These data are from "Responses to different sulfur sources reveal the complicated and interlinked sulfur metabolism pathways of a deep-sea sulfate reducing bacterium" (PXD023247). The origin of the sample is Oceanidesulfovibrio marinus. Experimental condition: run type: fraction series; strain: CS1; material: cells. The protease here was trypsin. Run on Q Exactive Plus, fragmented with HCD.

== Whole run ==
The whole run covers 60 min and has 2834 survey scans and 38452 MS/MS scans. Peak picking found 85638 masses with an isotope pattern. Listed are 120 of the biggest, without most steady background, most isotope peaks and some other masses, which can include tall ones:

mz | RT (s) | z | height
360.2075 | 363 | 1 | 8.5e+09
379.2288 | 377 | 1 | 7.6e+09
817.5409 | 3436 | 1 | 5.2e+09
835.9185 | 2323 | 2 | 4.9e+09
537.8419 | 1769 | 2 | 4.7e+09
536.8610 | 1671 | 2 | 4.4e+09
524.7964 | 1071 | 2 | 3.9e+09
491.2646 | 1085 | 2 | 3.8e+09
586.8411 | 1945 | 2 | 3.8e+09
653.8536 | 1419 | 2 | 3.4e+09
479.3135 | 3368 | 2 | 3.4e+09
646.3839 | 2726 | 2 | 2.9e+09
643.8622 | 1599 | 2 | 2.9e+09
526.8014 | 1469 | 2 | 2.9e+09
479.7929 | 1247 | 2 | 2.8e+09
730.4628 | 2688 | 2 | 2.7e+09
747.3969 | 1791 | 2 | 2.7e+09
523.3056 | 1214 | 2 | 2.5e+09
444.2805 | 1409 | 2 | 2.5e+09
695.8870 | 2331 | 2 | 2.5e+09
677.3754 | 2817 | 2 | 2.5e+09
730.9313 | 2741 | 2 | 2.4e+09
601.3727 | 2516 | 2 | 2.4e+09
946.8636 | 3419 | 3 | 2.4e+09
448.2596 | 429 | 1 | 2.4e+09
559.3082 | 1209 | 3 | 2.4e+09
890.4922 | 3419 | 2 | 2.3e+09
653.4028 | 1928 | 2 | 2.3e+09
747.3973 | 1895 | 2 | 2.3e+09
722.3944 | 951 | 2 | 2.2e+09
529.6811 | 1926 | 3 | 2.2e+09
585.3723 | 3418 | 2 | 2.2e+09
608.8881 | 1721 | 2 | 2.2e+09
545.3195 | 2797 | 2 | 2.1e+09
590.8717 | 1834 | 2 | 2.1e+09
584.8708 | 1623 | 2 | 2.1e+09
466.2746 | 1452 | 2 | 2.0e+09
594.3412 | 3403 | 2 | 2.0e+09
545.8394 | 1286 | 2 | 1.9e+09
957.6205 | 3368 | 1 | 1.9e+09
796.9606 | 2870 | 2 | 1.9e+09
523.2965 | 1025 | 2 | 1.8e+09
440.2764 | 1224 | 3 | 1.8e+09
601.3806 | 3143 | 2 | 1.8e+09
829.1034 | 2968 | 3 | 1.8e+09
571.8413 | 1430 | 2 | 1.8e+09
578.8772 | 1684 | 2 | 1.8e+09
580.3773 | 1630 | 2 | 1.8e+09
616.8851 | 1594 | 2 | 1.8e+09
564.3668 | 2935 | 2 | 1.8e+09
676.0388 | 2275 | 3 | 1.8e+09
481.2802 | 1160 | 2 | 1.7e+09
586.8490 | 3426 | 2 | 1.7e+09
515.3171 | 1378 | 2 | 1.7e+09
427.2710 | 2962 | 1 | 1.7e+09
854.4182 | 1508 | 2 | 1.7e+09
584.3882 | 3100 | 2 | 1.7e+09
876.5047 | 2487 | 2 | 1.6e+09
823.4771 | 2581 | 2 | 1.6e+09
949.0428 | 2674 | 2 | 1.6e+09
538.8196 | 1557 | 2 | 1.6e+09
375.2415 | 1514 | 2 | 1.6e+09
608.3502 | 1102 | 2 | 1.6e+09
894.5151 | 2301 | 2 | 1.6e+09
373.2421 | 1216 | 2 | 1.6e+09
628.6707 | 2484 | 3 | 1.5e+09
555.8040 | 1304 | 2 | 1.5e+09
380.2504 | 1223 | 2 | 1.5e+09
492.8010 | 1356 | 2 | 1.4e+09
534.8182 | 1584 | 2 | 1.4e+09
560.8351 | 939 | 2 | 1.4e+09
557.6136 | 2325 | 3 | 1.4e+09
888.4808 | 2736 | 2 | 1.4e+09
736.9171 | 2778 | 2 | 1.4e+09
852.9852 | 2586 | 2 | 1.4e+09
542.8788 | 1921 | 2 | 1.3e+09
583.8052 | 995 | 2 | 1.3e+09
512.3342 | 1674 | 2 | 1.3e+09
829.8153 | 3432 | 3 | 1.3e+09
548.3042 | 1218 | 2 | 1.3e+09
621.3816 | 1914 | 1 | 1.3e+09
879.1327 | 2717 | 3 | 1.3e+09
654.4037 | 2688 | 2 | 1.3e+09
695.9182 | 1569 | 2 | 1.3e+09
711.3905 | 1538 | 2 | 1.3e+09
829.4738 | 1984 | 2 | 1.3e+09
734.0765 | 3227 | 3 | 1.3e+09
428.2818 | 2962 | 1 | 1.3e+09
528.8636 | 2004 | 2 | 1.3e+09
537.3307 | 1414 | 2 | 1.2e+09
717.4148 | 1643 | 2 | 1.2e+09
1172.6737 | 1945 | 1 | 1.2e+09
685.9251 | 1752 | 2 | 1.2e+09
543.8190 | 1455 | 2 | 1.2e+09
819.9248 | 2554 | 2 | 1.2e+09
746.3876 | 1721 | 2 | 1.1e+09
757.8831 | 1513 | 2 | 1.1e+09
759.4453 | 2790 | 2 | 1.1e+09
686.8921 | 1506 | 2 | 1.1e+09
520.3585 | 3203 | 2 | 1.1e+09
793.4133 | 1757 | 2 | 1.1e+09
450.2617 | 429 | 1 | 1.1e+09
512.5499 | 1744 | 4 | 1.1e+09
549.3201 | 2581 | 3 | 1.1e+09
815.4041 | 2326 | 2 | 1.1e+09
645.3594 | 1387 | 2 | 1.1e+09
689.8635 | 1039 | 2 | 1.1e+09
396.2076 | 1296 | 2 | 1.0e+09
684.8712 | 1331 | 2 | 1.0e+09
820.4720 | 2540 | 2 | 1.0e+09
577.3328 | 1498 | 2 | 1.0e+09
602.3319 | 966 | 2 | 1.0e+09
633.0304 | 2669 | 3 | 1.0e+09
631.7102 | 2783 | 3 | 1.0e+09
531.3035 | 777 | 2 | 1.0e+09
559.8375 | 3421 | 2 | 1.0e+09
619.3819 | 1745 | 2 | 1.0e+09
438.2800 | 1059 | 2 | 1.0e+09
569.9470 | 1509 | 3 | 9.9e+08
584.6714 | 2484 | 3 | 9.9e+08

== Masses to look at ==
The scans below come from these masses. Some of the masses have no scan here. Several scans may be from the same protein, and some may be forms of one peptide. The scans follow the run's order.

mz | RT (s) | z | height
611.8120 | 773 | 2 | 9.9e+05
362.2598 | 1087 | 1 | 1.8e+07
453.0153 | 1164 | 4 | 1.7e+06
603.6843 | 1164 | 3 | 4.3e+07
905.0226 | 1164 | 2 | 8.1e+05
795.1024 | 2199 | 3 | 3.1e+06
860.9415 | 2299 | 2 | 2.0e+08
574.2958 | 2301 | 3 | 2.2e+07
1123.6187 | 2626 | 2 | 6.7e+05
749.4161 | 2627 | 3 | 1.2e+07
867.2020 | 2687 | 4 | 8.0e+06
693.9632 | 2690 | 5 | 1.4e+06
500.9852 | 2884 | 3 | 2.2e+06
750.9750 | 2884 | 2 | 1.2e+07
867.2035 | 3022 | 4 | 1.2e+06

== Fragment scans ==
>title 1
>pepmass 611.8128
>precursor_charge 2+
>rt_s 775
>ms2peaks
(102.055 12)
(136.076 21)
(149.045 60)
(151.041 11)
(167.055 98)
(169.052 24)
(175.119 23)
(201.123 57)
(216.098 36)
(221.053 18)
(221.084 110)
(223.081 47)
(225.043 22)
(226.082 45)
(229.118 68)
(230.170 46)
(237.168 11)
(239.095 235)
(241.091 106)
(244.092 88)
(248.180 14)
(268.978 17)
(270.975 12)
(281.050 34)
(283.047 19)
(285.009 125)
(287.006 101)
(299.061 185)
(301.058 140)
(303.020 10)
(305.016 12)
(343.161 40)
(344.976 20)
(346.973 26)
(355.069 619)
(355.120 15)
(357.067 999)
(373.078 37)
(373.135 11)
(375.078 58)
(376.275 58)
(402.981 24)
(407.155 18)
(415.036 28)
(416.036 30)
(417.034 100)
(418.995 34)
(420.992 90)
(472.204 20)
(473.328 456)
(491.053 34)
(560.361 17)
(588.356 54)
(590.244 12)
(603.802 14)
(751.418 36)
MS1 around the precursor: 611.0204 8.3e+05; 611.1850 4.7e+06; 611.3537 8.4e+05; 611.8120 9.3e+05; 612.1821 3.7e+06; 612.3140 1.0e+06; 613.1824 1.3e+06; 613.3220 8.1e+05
Proposed peptides:
1) VENEYDPK[TMT6plex] (confidence 0.99)
From: 2-amino-3,7-dideoxy-D-threo-hept-6-ulosonate synthase (DQK91_05055, A0A6P1ZNY8)
Fragment assignments: y2 at 473.33; b2 at 229.12; y1 at 376.28; a2 at 201.12; y3 at 588.36; tag ion at 230.17; b3 at 343.16; y4 at 751.42; imm Y at 136.08; b4 at 472.20; imm E at 102.06

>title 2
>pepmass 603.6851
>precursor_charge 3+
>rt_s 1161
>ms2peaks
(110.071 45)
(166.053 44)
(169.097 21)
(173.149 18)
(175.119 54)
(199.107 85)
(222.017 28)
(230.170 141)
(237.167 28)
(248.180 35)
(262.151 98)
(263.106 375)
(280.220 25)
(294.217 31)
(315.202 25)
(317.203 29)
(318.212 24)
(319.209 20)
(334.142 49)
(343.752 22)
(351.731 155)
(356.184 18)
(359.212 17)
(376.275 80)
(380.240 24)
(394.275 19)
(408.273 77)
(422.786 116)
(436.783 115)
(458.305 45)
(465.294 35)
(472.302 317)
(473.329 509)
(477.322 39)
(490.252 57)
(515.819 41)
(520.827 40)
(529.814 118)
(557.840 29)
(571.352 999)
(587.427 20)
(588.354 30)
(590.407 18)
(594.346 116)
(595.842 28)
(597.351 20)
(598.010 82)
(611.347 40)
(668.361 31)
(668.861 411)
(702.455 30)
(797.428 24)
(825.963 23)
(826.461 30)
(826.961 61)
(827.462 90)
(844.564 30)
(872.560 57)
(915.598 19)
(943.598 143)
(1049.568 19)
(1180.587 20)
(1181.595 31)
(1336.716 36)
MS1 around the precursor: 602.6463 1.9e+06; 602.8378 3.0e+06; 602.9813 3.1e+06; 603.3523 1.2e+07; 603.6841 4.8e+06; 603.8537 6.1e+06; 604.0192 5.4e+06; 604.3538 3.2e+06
Compared with scan 1, the neutral mass is about 586.42 Da heavier. Recurring here: scan 1's y1, y2 and y3.
Proposed peptides:
1) [TMT6plex]-K[TMT6plex]VENEYDPK[TMT6plex] (confidence 0.99)
From: 2-amino-3,7-dideoxy-D-threo-hept-6-ulosonate synthase (DQK91_05055, A0A6P1ZNY8)
Fragment assignments: y2 at 473.33; b7^2+ at 668.86; tag ion at 230.17; b5^2+ at 529.81; prec-NH3^3+ at 598.01; y1 at 376.28; b3^2+ at 408.27; b6^2+ at 611.35; b7 at 1336.72; b4^2+ at 465.29; b1^2+ at 294.22; y3 at 588.35; y2^2+ at 237.17; b2^2+ at 343.75; b1 at 587.43

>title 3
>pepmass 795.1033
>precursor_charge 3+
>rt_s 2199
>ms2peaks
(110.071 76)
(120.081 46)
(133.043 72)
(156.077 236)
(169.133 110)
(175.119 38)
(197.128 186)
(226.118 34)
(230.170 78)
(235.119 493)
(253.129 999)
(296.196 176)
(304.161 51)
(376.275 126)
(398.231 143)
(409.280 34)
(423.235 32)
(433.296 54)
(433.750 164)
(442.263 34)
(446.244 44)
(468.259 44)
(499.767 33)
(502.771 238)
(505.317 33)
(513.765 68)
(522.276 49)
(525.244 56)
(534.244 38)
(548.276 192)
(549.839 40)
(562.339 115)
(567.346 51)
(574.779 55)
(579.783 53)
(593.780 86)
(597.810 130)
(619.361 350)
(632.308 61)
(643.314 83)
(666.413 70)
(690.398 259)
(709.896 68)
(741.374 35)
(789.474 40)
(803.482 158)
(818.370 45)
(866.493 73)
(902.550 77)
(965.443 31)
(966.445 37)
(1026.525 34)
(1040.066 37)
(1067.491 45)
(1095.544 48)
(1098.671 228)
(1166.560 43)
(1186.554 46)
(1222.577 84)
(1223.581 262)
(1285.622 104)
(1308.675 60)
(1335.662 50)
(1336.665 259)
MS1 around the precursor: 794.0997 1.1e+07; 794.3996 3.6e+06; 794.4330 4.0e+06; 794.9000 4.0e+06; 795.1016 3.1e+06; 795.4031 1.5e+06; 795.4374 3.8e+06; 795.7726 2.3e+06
Proposed peptides:
1) [TMT6plex]-HTVVEAC[Carbamidomethyl]C[Carbamidomethyl]VPVVIAGGEK[TMT6plex] (confidence 0.99)
From: 2-amino-3,7-dideoxy-D-threo-hept-6-ulosonate synthase (DQK91_05055, A0A6P1ZNY8)
Fragment assignments: y4 at 619.36; y5 at 690.40; y9 at 1098.67; int VPV at 296.20; b6^2+ at 433.75; y6 at 803.48; b5^2+ at 398.23; y1 at 376.28; y3 at 562.34; b9 at 1285.62; b8^2+ at 593.78; b9^2+ at 643.31; tag ion at 230.17; y7 at 902.55; imm H at 110.07; b6 at 866.49; imm C(cam) at 133.04; b4 at 666.41; b7^2+ at 513.77; b3 at 567.35; b8 at 1186.55; y9^2+ at 549.84; b11^2+ at 741.37; b7 at 1026.53; int PVVI at 409.28; y2 at 505.32

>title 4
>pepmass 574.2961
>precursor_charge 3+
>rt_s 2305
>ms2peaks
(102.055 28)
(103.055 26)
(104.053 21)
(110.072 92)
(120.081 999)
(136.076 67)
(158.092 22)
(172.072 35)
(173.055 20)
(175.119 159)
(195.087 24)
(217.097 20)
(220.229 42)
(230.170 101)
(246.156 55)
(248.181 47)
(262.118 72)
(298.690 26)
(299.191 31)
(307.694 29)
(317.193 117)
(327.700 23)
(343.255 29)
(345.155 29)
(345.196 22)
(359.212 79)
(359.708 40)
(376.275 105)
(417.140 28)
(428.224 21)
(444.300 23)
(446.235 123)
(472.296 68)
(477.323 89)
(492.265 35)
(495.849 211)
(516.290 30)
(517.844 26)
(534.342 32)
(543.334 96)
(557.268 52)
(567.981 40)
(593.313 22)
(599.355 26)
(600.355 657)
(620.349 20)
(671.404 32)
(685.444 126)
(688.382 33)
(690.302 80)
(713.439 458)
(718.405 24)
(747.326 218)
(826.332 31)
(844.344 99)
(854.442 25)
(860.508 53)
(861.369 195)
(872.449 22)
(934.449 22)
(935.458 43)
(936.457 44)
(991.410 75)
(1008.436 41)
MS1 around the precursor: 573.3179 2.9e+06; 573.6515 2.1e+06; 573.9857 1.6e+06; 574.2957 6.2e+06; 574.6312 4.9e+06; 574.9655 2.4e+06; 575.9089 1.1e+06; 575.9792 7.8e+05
Proposed peptides:
1) [TMT6plex]-EIAGLFNGDEEAAR (confidence 0.99)
From: Heavy-metal-associated domain-containing protein (E8L03_08690, A0ABX6NEI0)
Fragment assignments: imm F at 120.08; b4 at 600.36; b5 at 713.44; y7 at 747.33; y8 at 861.37; y1 at 175.12; a5 at 685.44; y4 at 446.24; y3 at 317.19; tag ion at 230.17; y8-NH3 at 844.34; b3 at 543.33; y6 at 690.30; b1 at 359.21; y9-NH3 at 991.41; int FN at 262.12; b2 at 472.30; y2 at 246.16; b6 at 860.51; y5-H2O at 557.27; y9 at 1008.44; int NG at 172.07; imm E at 102.06; a2 at 444.30; y1-NH3 at 158.09; y4-H2O at 428.22; int GD at 173.06

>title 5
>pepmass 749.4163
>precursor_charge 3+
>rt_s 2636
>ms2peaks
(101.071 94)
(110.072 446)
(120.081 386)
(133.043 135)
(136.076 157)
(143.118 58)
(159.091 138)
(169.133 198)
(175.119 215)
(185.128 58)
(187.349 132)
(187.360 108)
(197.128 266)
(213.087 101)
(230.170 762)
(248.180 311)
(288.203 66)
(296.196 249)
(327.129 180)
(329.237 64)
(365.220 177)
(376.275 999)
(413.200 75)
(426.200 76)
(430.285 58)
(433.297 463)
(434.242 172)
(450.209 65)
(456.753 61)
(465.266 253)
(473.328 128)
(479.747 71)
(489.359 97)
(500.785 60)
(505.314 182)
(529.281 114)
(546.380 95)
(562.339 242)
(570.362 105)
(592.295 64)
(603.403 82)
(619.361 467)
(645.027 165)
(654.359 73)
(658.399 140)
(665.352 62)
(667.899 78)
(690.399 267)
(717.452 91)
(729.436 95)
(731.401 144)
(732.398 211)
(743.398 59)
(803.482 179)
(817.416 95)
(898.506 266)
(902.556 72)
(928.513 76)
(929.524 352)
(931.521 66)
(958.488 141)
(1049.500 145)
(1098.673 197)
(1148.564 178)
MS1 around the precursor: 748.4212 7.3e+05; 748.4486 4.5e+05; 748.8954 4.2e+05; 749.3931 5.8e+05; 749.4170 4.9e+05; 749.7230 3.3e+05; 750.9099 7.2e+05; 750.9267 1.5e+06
Compared with scan 3, this peptide measures about 137.06 Da lighter. Recurring here: scan 3's y1, y2, y3, y4, y5, y6, y7 and y9. Shifted by that mass: scan 3's b3 to 430.29 (b2 here), b6 to 729.44 (b5 here), b8 to 1049.50 (b7 here), b9 to 1148.56 (b8 here).
Proposed peptides:
1) [TMT6plex]-TVVEAC[Carbamidomethyl]C[Carbamidomethyl]VPVVIAGGEK[TMT6plex] (confidence 0.98)
From: 2-amino-3,7-dideoxy-D-threo-hept-6-ulosonate synthase (DQK91_05055, A0A6P1ZNY8)
Fragment assignments: y1 at 376.28; tag ion at 230.17; y4 at 619.36; y5 at 690.40; int VPV at 296.20; y3 at 562.34; y9 at 1098.67; y2 at 505.31; y6 at 803.48; b8 at 1148.56; b7 at 1049.50; b4 at 658.40; imm C(cam) at 133.04; b5 at 729.44; y7 at 902.56; b2 at 430.29

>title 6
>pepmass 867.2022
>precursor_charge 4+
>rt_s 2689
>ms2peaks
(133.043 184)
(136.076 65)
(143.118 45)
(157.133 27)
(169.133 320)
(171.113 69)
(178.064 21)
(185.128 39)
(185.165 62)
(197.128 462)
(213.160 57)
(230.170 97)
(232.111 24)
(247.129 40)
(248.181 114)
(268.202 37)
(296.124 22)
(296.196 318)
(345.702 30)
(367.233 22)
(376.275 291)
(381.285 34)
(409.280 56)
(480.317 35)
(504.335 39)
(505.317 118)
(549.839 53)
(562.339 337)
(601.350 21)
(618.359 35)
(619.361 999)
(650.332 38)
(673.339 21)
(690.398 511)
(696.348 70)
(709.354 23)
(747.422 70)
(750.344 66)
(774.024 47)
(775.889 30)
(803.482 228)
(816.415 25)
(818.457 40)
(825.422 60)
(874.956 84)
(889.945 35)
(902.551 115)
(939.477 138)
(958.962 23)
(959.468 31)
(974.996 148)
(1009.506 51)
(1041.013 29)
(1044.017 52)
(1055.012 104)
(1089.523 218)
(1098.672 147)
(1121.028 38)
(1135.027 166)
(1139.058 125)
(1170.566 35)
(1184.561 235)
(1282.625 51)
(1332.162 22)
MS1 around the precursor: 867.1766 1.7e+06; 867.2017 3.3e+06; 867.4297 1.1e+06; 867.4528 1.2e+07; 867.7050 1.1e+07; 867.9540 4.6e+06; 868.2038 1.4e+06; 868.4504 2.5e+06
Compared with scan 3, this peptide measures about 1082.49 Da heavier. Shared peaks include scan 3's y2, y3, y4, y5, y6, y7, y9 and y9^2+. Moved by the same mass, divided by the ion's charge: scan 3's b5^2+ to 939.48 (b15^2+ here), b6^2+ to 975.00 (b16^2+ here), b7^2+ to 1055.01 (b17^2+ here), b8^2+ to 1135.03 (b18^2+ here), b9^2+ to 1184.56 (b19^2+ here).
Proposed peptides:
1) [TMT6plex]-VAYTGDIESFHTVVEAC[Carbamidomethyl]C[Carbamidomethyl]VPVVIAGGEK[TMT6plex] (confidence 0.99)
From: 2-amino-3,7-dideoxy-D-threo-hept-6-ulosonate synthase (DQK91_05055, A0A6P1ZNY8)
Fragment assignments: y4 at 619.36; y5 at 690.40; int VP at 197.13; y3 at 562.34; int VP-CO at 169.13; int VPV at 296.20; y1 at 376.28; b19^2+ at 1184.56; y6 at 803.48; imm C(cam) at 133.04; b18^2+ at 1135.03; b16^2+ at 975.00; y9 at 1098.67; b15^2+ at 939.48; y2 at 505.32; y7 at 902.55; b17^2+ at 1055.01; tag ion at 230.17; b14^2+ at 874.96; imm Y at 136.08; int VI-CO at 185.17; b13^2+ at 825.42; int VI at 213.16; int PVVI at 409.28; y9^2+ at 549.84; b21^2+ at 1282.63; int IA at 185.13; int PVVIA at 480.32; b12^2+ at 775.89; y5^2+ at 345.70; int IA-CO at 157.13; b13-H2O^2+ at 816.42; b22^2+ at 1332.16; y4-H2O at 601.35

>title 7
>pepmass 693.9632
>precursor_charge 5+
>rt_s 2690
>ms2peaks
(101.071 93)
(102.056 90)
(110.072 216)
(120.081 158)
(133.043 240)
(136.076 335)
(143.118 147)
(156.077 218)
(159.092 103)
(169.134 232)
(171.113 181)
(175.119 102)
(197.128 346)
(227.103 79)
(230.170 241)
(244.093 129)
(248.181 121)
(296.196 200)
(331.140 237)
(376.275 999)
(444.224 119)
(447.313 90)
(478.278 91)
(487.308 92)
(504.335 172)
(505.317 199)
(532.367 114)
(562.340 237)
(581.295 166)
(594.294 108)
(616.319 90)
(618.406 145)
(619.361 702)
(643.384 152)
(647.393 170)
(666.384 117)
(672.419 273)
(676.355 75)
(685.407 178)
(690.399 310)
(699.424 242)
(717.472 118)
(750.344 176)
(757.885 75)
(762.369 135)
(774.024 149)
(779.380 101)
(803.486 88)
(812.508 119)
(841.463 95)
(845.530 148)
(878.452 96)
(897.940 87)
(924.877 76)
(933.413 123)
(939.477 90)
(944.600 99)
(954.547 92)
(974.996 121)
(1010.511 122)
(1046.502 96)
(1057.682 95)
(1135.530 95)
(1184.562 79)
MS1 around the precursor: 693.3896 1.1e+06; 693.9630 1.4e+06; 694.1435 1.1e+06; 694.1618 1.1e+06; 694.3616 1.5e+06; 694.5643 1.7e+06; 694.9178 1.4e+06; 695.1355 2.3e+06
The same neutral mass as scan 6, at another charge and at about the same time. Recurring here: that scan's b16^2+, b19^2+, y1, y2, y3, y4, y5 and y6.
Proposed peptides:
1) [TMT6plex]-VAYTGDIESFHTVVEAC[Carbamidomethyl]C[Carbamidomethyl]VPVVIAGGEK[TMT6plex] (confidence 0.90)
From: 2-amino-3,7-dideoxy-D-threo-hept-6-ulosonate synthase (DQK91_05055, A0A6P1ZNY8)
Fragment assignments: y1 at 376.28; y4 at 619.36; imm Y at 136.08; y5 at 690.40; tag ion at 230.17; imm C(cam) at 133.04; y3 at 562.34; imm H at 110.07; int VPV at 296.20; y2 at 505.32; imm F at 120.08; int GGE at 244.09; b16^2+ at 975.00; y2-H2O at 487.31; imm E at 102.06; b15^2+ at 939.48; y6 at 803.49; b19^2+ at 1184.56

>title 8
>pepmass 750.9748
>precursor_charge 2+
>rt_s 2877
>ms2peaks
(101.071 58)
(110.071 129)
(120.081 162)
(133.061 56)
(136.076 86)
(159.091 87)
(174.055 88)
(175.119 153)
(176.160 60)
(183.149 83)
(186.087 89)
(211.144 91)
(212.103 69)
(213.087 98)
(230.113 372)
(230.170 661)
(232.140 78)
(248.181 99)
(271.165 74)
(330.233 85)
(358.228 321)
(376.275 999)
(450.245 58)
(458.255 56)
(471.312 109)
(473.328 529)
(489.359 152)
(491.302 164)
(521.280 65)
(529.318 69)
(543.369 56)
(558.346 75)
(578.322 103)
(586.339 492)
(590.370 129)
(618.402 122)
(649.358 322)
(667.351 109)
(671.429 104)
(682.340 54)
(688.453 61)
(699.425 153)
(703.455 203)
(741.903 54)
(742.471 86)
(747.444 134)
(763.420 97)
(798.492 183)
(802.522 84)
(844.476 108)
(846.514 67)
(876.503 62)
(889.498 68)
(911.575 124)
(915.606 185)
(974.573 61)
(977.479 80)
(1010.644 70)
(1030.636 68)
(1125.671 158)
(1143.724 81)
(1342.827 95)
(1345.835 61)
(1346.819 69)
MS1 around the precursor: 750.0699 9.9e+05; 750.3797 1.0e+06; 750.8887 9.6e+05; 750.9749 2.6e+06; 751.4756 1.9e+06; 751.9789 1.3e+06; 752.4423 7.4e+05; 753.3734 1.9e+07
Proposed peptides:
1) [TMT6plex]-QLDLVLVDK[TMT6plex] (confidence 0.99)
From: HD domain-containing protein (DQK91_01955, A0A6P1ZQ63)
Fragment assignments: y1 at 376.28; tag ion at 230.17; b3 at 586.34; b1 at 358.23; y4 at 703.46; y6 at 915.61; b5 at 798.49; y2 at 491.30; b8 at 1125.67; b4 at 699.43; y3 at 590.37; b6 at 911.58; b2 at 471.31; a4 at 671.43; a1 at 330.23; y5 at 802.52; y8 at 1143.72; a3 at 558.35; b7 at 1010.64; y7 at 1030.64; imm Q at 101.07

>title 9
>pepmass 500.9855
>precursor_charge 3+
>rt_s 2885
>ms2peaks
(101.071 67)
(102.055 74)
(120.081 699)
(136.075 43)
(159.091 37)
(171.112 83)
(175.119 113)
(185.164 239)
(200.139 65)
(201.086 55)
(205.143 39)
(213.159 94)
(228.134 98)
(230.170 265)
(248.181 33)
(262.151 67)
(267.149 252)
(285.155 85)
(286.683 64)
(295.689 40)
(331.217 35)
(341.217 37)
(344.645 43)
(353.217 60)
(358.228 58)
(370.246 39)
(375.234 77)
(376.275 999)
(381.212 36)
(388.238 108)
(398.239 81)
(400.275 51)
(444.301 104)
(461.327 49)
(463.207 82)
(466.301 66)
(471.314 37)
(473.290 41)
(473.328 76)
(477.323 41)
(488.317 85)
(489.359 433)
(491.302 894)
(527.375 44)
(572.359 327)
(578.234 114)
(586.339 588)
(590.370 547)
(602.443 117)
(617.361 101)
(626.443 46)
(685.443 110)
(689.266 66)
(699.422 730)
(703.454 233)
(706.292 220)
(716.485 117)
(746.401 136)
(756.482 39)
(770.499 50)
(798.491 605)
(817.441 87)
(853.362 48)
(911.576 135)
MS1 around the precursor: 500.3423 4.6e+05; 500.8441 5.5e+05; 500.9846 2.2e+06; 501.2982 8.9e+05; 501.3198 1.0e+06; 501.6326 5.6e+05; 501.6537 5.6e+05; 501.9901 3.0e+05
The same neutral mass as scan 8, at another charge and at about the same time. The peaks in common include that scan's b3, b4, b5, b6, y1, y2, y3 and y4.
Proposed peptides:
1) [TMT6plex]-QLDLVLVDK[TMT6plex] (confidence 0.99)
From: HD domain-containing protein (DQK91_01955, A0A6P1ZQ63)
Fragment assignments: y1 at 376.28; y2 at 491.30; b4 at 699.42; b5 at 798.49; b3 at 586.34; y3 at 590.37; y8^2+ at 572.36; tag ion at 230.17; int LV-CO at 185.16; y4 at 703.45; b6 at 911.58; y4-H2O at 685.44; int LV at 213.16; imm Q at 101.07; y3-H2O^2+ at 286.68; b1 at 358.23; a5 at 770.50; y2-H2O at 473.29; y3^2+ at 295.69; b2 at 471.31

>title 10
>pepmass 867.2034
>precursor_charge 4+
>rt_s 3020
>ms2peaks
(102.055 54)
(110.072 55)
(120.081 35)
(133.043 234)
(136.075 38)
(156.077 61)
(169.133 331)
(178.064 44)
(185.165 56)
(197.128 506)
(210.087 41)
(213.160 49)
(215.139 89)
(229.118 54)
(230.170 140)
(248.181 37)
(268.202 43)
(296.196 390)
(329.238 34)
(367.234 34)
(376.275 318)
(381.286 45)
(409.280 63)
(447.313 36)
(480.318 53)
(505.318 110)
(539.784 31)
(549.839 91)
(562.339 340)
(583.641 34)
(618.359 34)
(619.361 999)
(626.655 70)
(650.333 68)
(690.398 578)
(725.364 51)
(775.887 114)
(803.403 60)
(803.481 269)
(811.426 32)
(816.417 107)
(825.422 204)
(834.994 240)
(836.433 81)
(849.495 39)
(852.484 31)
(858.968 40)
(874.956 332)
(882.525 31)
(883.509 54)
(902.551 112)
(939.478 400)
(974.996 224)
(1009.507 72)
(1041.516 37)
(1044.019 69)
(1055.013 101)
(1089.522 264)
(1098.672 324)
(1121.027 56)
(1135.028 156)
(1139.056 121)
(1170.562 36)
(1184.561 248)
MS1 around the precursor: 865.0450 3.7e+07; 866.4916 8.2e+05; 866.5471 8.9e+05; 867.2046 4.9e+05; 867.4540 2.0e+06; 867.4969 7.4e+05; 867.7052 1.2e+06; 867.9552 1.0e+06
The same precursor as scan 6, but 6 min later. Shared peaks include that scan's y2, y3, y4, y5, y6, y7, y9 and y9^2+.
Proposed peptides:
1) [TMT6plex]-VAYTGDIESFHTVVEAC[Carbamidomethyl]C[Carbamidomethyl]VPVVIAGGEK[TMT6plex] (confidence 0.99)
From: 2-amino-3,7-dideoxy-D-threo-hept-6-ulosonate synthase (DQK91_05055, A0A6P1ZNY8)
Fragment assignments: y4 at 619.36; y5 at 690.40; int VP at 197.13; b15^2+ at 939.48; int VPV at 296.20; y3 at 562.34; b14^2+ at 874.96; int VP-CO at 169.13; y9 at 1098.67; y1 at 376.28; y6 at 803.48; b19^2+ at 1184.56; imm C(cam) at 133.04; b16^2+ at 975.00; b13^2+ at 825.42; b18^2+ at 1135.03; tag ion at 230.17; b12^2+ at 775.89; y7 at 902.55; y2 at 505.32; b13-H2O^2+ at 816.42; b17^2+ at 1055.01; y9^2+ at 549.84; b6 at 836.43; int PVVI at 409.28; int VI-CO at 185.17; imm H at 110.07; imm E at 102.06; int DI at 229.12; int PVVIA at 480.32; b11^2+ at 725.36; int VI at 213.16; imm Y at 136.08; imm F at 120.08; b1 at 329.24

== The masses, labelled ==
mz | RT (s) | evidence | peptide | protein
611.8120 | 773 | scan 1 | VENEYDPK[TMT6plex] | 2-amino-3,7-dideoxy-D-threo-hept-6-ulosonate synthase (A0A6P1ZNY8)
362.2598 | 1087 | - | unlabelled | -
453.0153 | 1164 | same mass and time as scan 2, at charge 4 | [TMT6plex]-K[TMT6plex]VENEYDPK[TMT6plex] | 2-amino-3,7-dideoxy-D-threo-hept-6-ulosonate synthase (A0A6P1ZNY8)
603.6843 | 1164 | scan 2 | [TMT6plex]-K[TMT6plex]VENEYDPK[TMT6plex] | 2-amino-3,7-dideoxy-D-threo-hept-6-ulosonate synthase (A0A6P1ZNY8)
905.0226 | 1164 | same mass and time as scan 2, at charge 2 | [TMT6plex]-K[TMT6plex]VENEYDPK[TMT6plex] | 2-amino-3,7-dideoxy-D-threo-hept-6-ulosonate synthase (A0A6P1ZNY8)
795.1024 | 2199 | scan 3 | [TMT6plex]-HTVVEAC[Carbamidomethyl]C[Carbamidomethyl]VPVVIAGGEK[TMT6plex] | 2-amino-3,7-dideoxy-D-threo-hept-6-ulosonate synthase (A0A6P1ZNY8)
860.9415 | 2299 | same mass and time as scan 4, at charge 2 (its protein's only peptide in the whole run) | [TMT6plex]-EIAGLFNGDEEAAR | Heavy-metal-associated domain-containing protein (A0ABX6NEI0) (rests on one peptide)
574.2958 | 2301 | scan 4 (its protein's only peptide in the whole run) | [TMT6plex]-EIAGLFNGDEEAAR | Heavy-metal-associated domain-containing protein (A0ABX6NEI0) (rests on one peptide)
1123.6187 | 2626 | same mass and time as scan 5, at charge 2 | [TMT6plex]-TVVEAC[Carbamidomethyl]C[Carbamidomethyl]VPVVIAGGEK[TMT6plex] | 2-amino-3,7-dideoxy-D-threo-hept-6-ulosonate synthase (A0A6P1ZNY8)
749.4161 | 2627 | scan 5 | [TMT6plex]-TVVEAC[Carbamidomethyl]C[Carbamidomethyl]VPVVIAGGEK[TMT6plex] | 2-amino-3,7-dideoxy-D-threo-hept-6-ulosonate synthase (A0A6P1ZNY8)
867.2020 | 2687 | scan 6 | [TMT6plex]-VAYTGDIESFHTVVEAC[Carbamidomethyl]C[Carbamidomethyl]VPVVIAGGEK[TMT6plex] | 2-amino-3,7-dideoxy-D-threo-hept-6-ulosonate synthase (A0A6P1ZNY8)
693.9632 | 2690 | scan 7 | [TMT6plex]-VAYTGDIESFHTVVEAC[Carbamidomethyl]C[Carbamidomethyl]VPVVIAGGEK[TMT6plex] | 2-amino-3,7-dideoxy-D-threo-hept-6-ulosonate synthase (A0A6P1ZNY8)
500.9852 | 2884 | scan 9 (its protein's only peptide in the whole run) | [TMT6plex]-QLDLVLVDK[TMT6plex] | HD domain-containing protein (A0A6P1ZQ63) (rests on one peptide)
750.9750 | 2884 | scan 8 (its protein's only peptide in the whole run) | [TMT6plex]-QLDLVLVDK[TMT6plex] | HD domain-containing protein (A0A6P1ZQ63) (rests on one peptide)
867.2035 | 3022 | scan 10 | [TMT6plex]-VAYTGDIESFHTVVEAC[Carbamidomethyl]C[Carbamidomethyl]VPVVIAGGEK[TMT6plex] | 2-amino-3,7-dideoxy-D-threo-hept-6-ulosonate synthase (A0A6P1ZNY8)

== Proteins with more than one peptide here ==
- Scans 1, 2, 3, 5, 6, 7 and 10: 5 peptides of 2-amino-3,7-dideoxy-D-threo-hept-6-ulosonate synthase (DQK91_05055, A0A6P1ZNY8). These scans cover residues 151-159 and 178-205 of its 268 residues.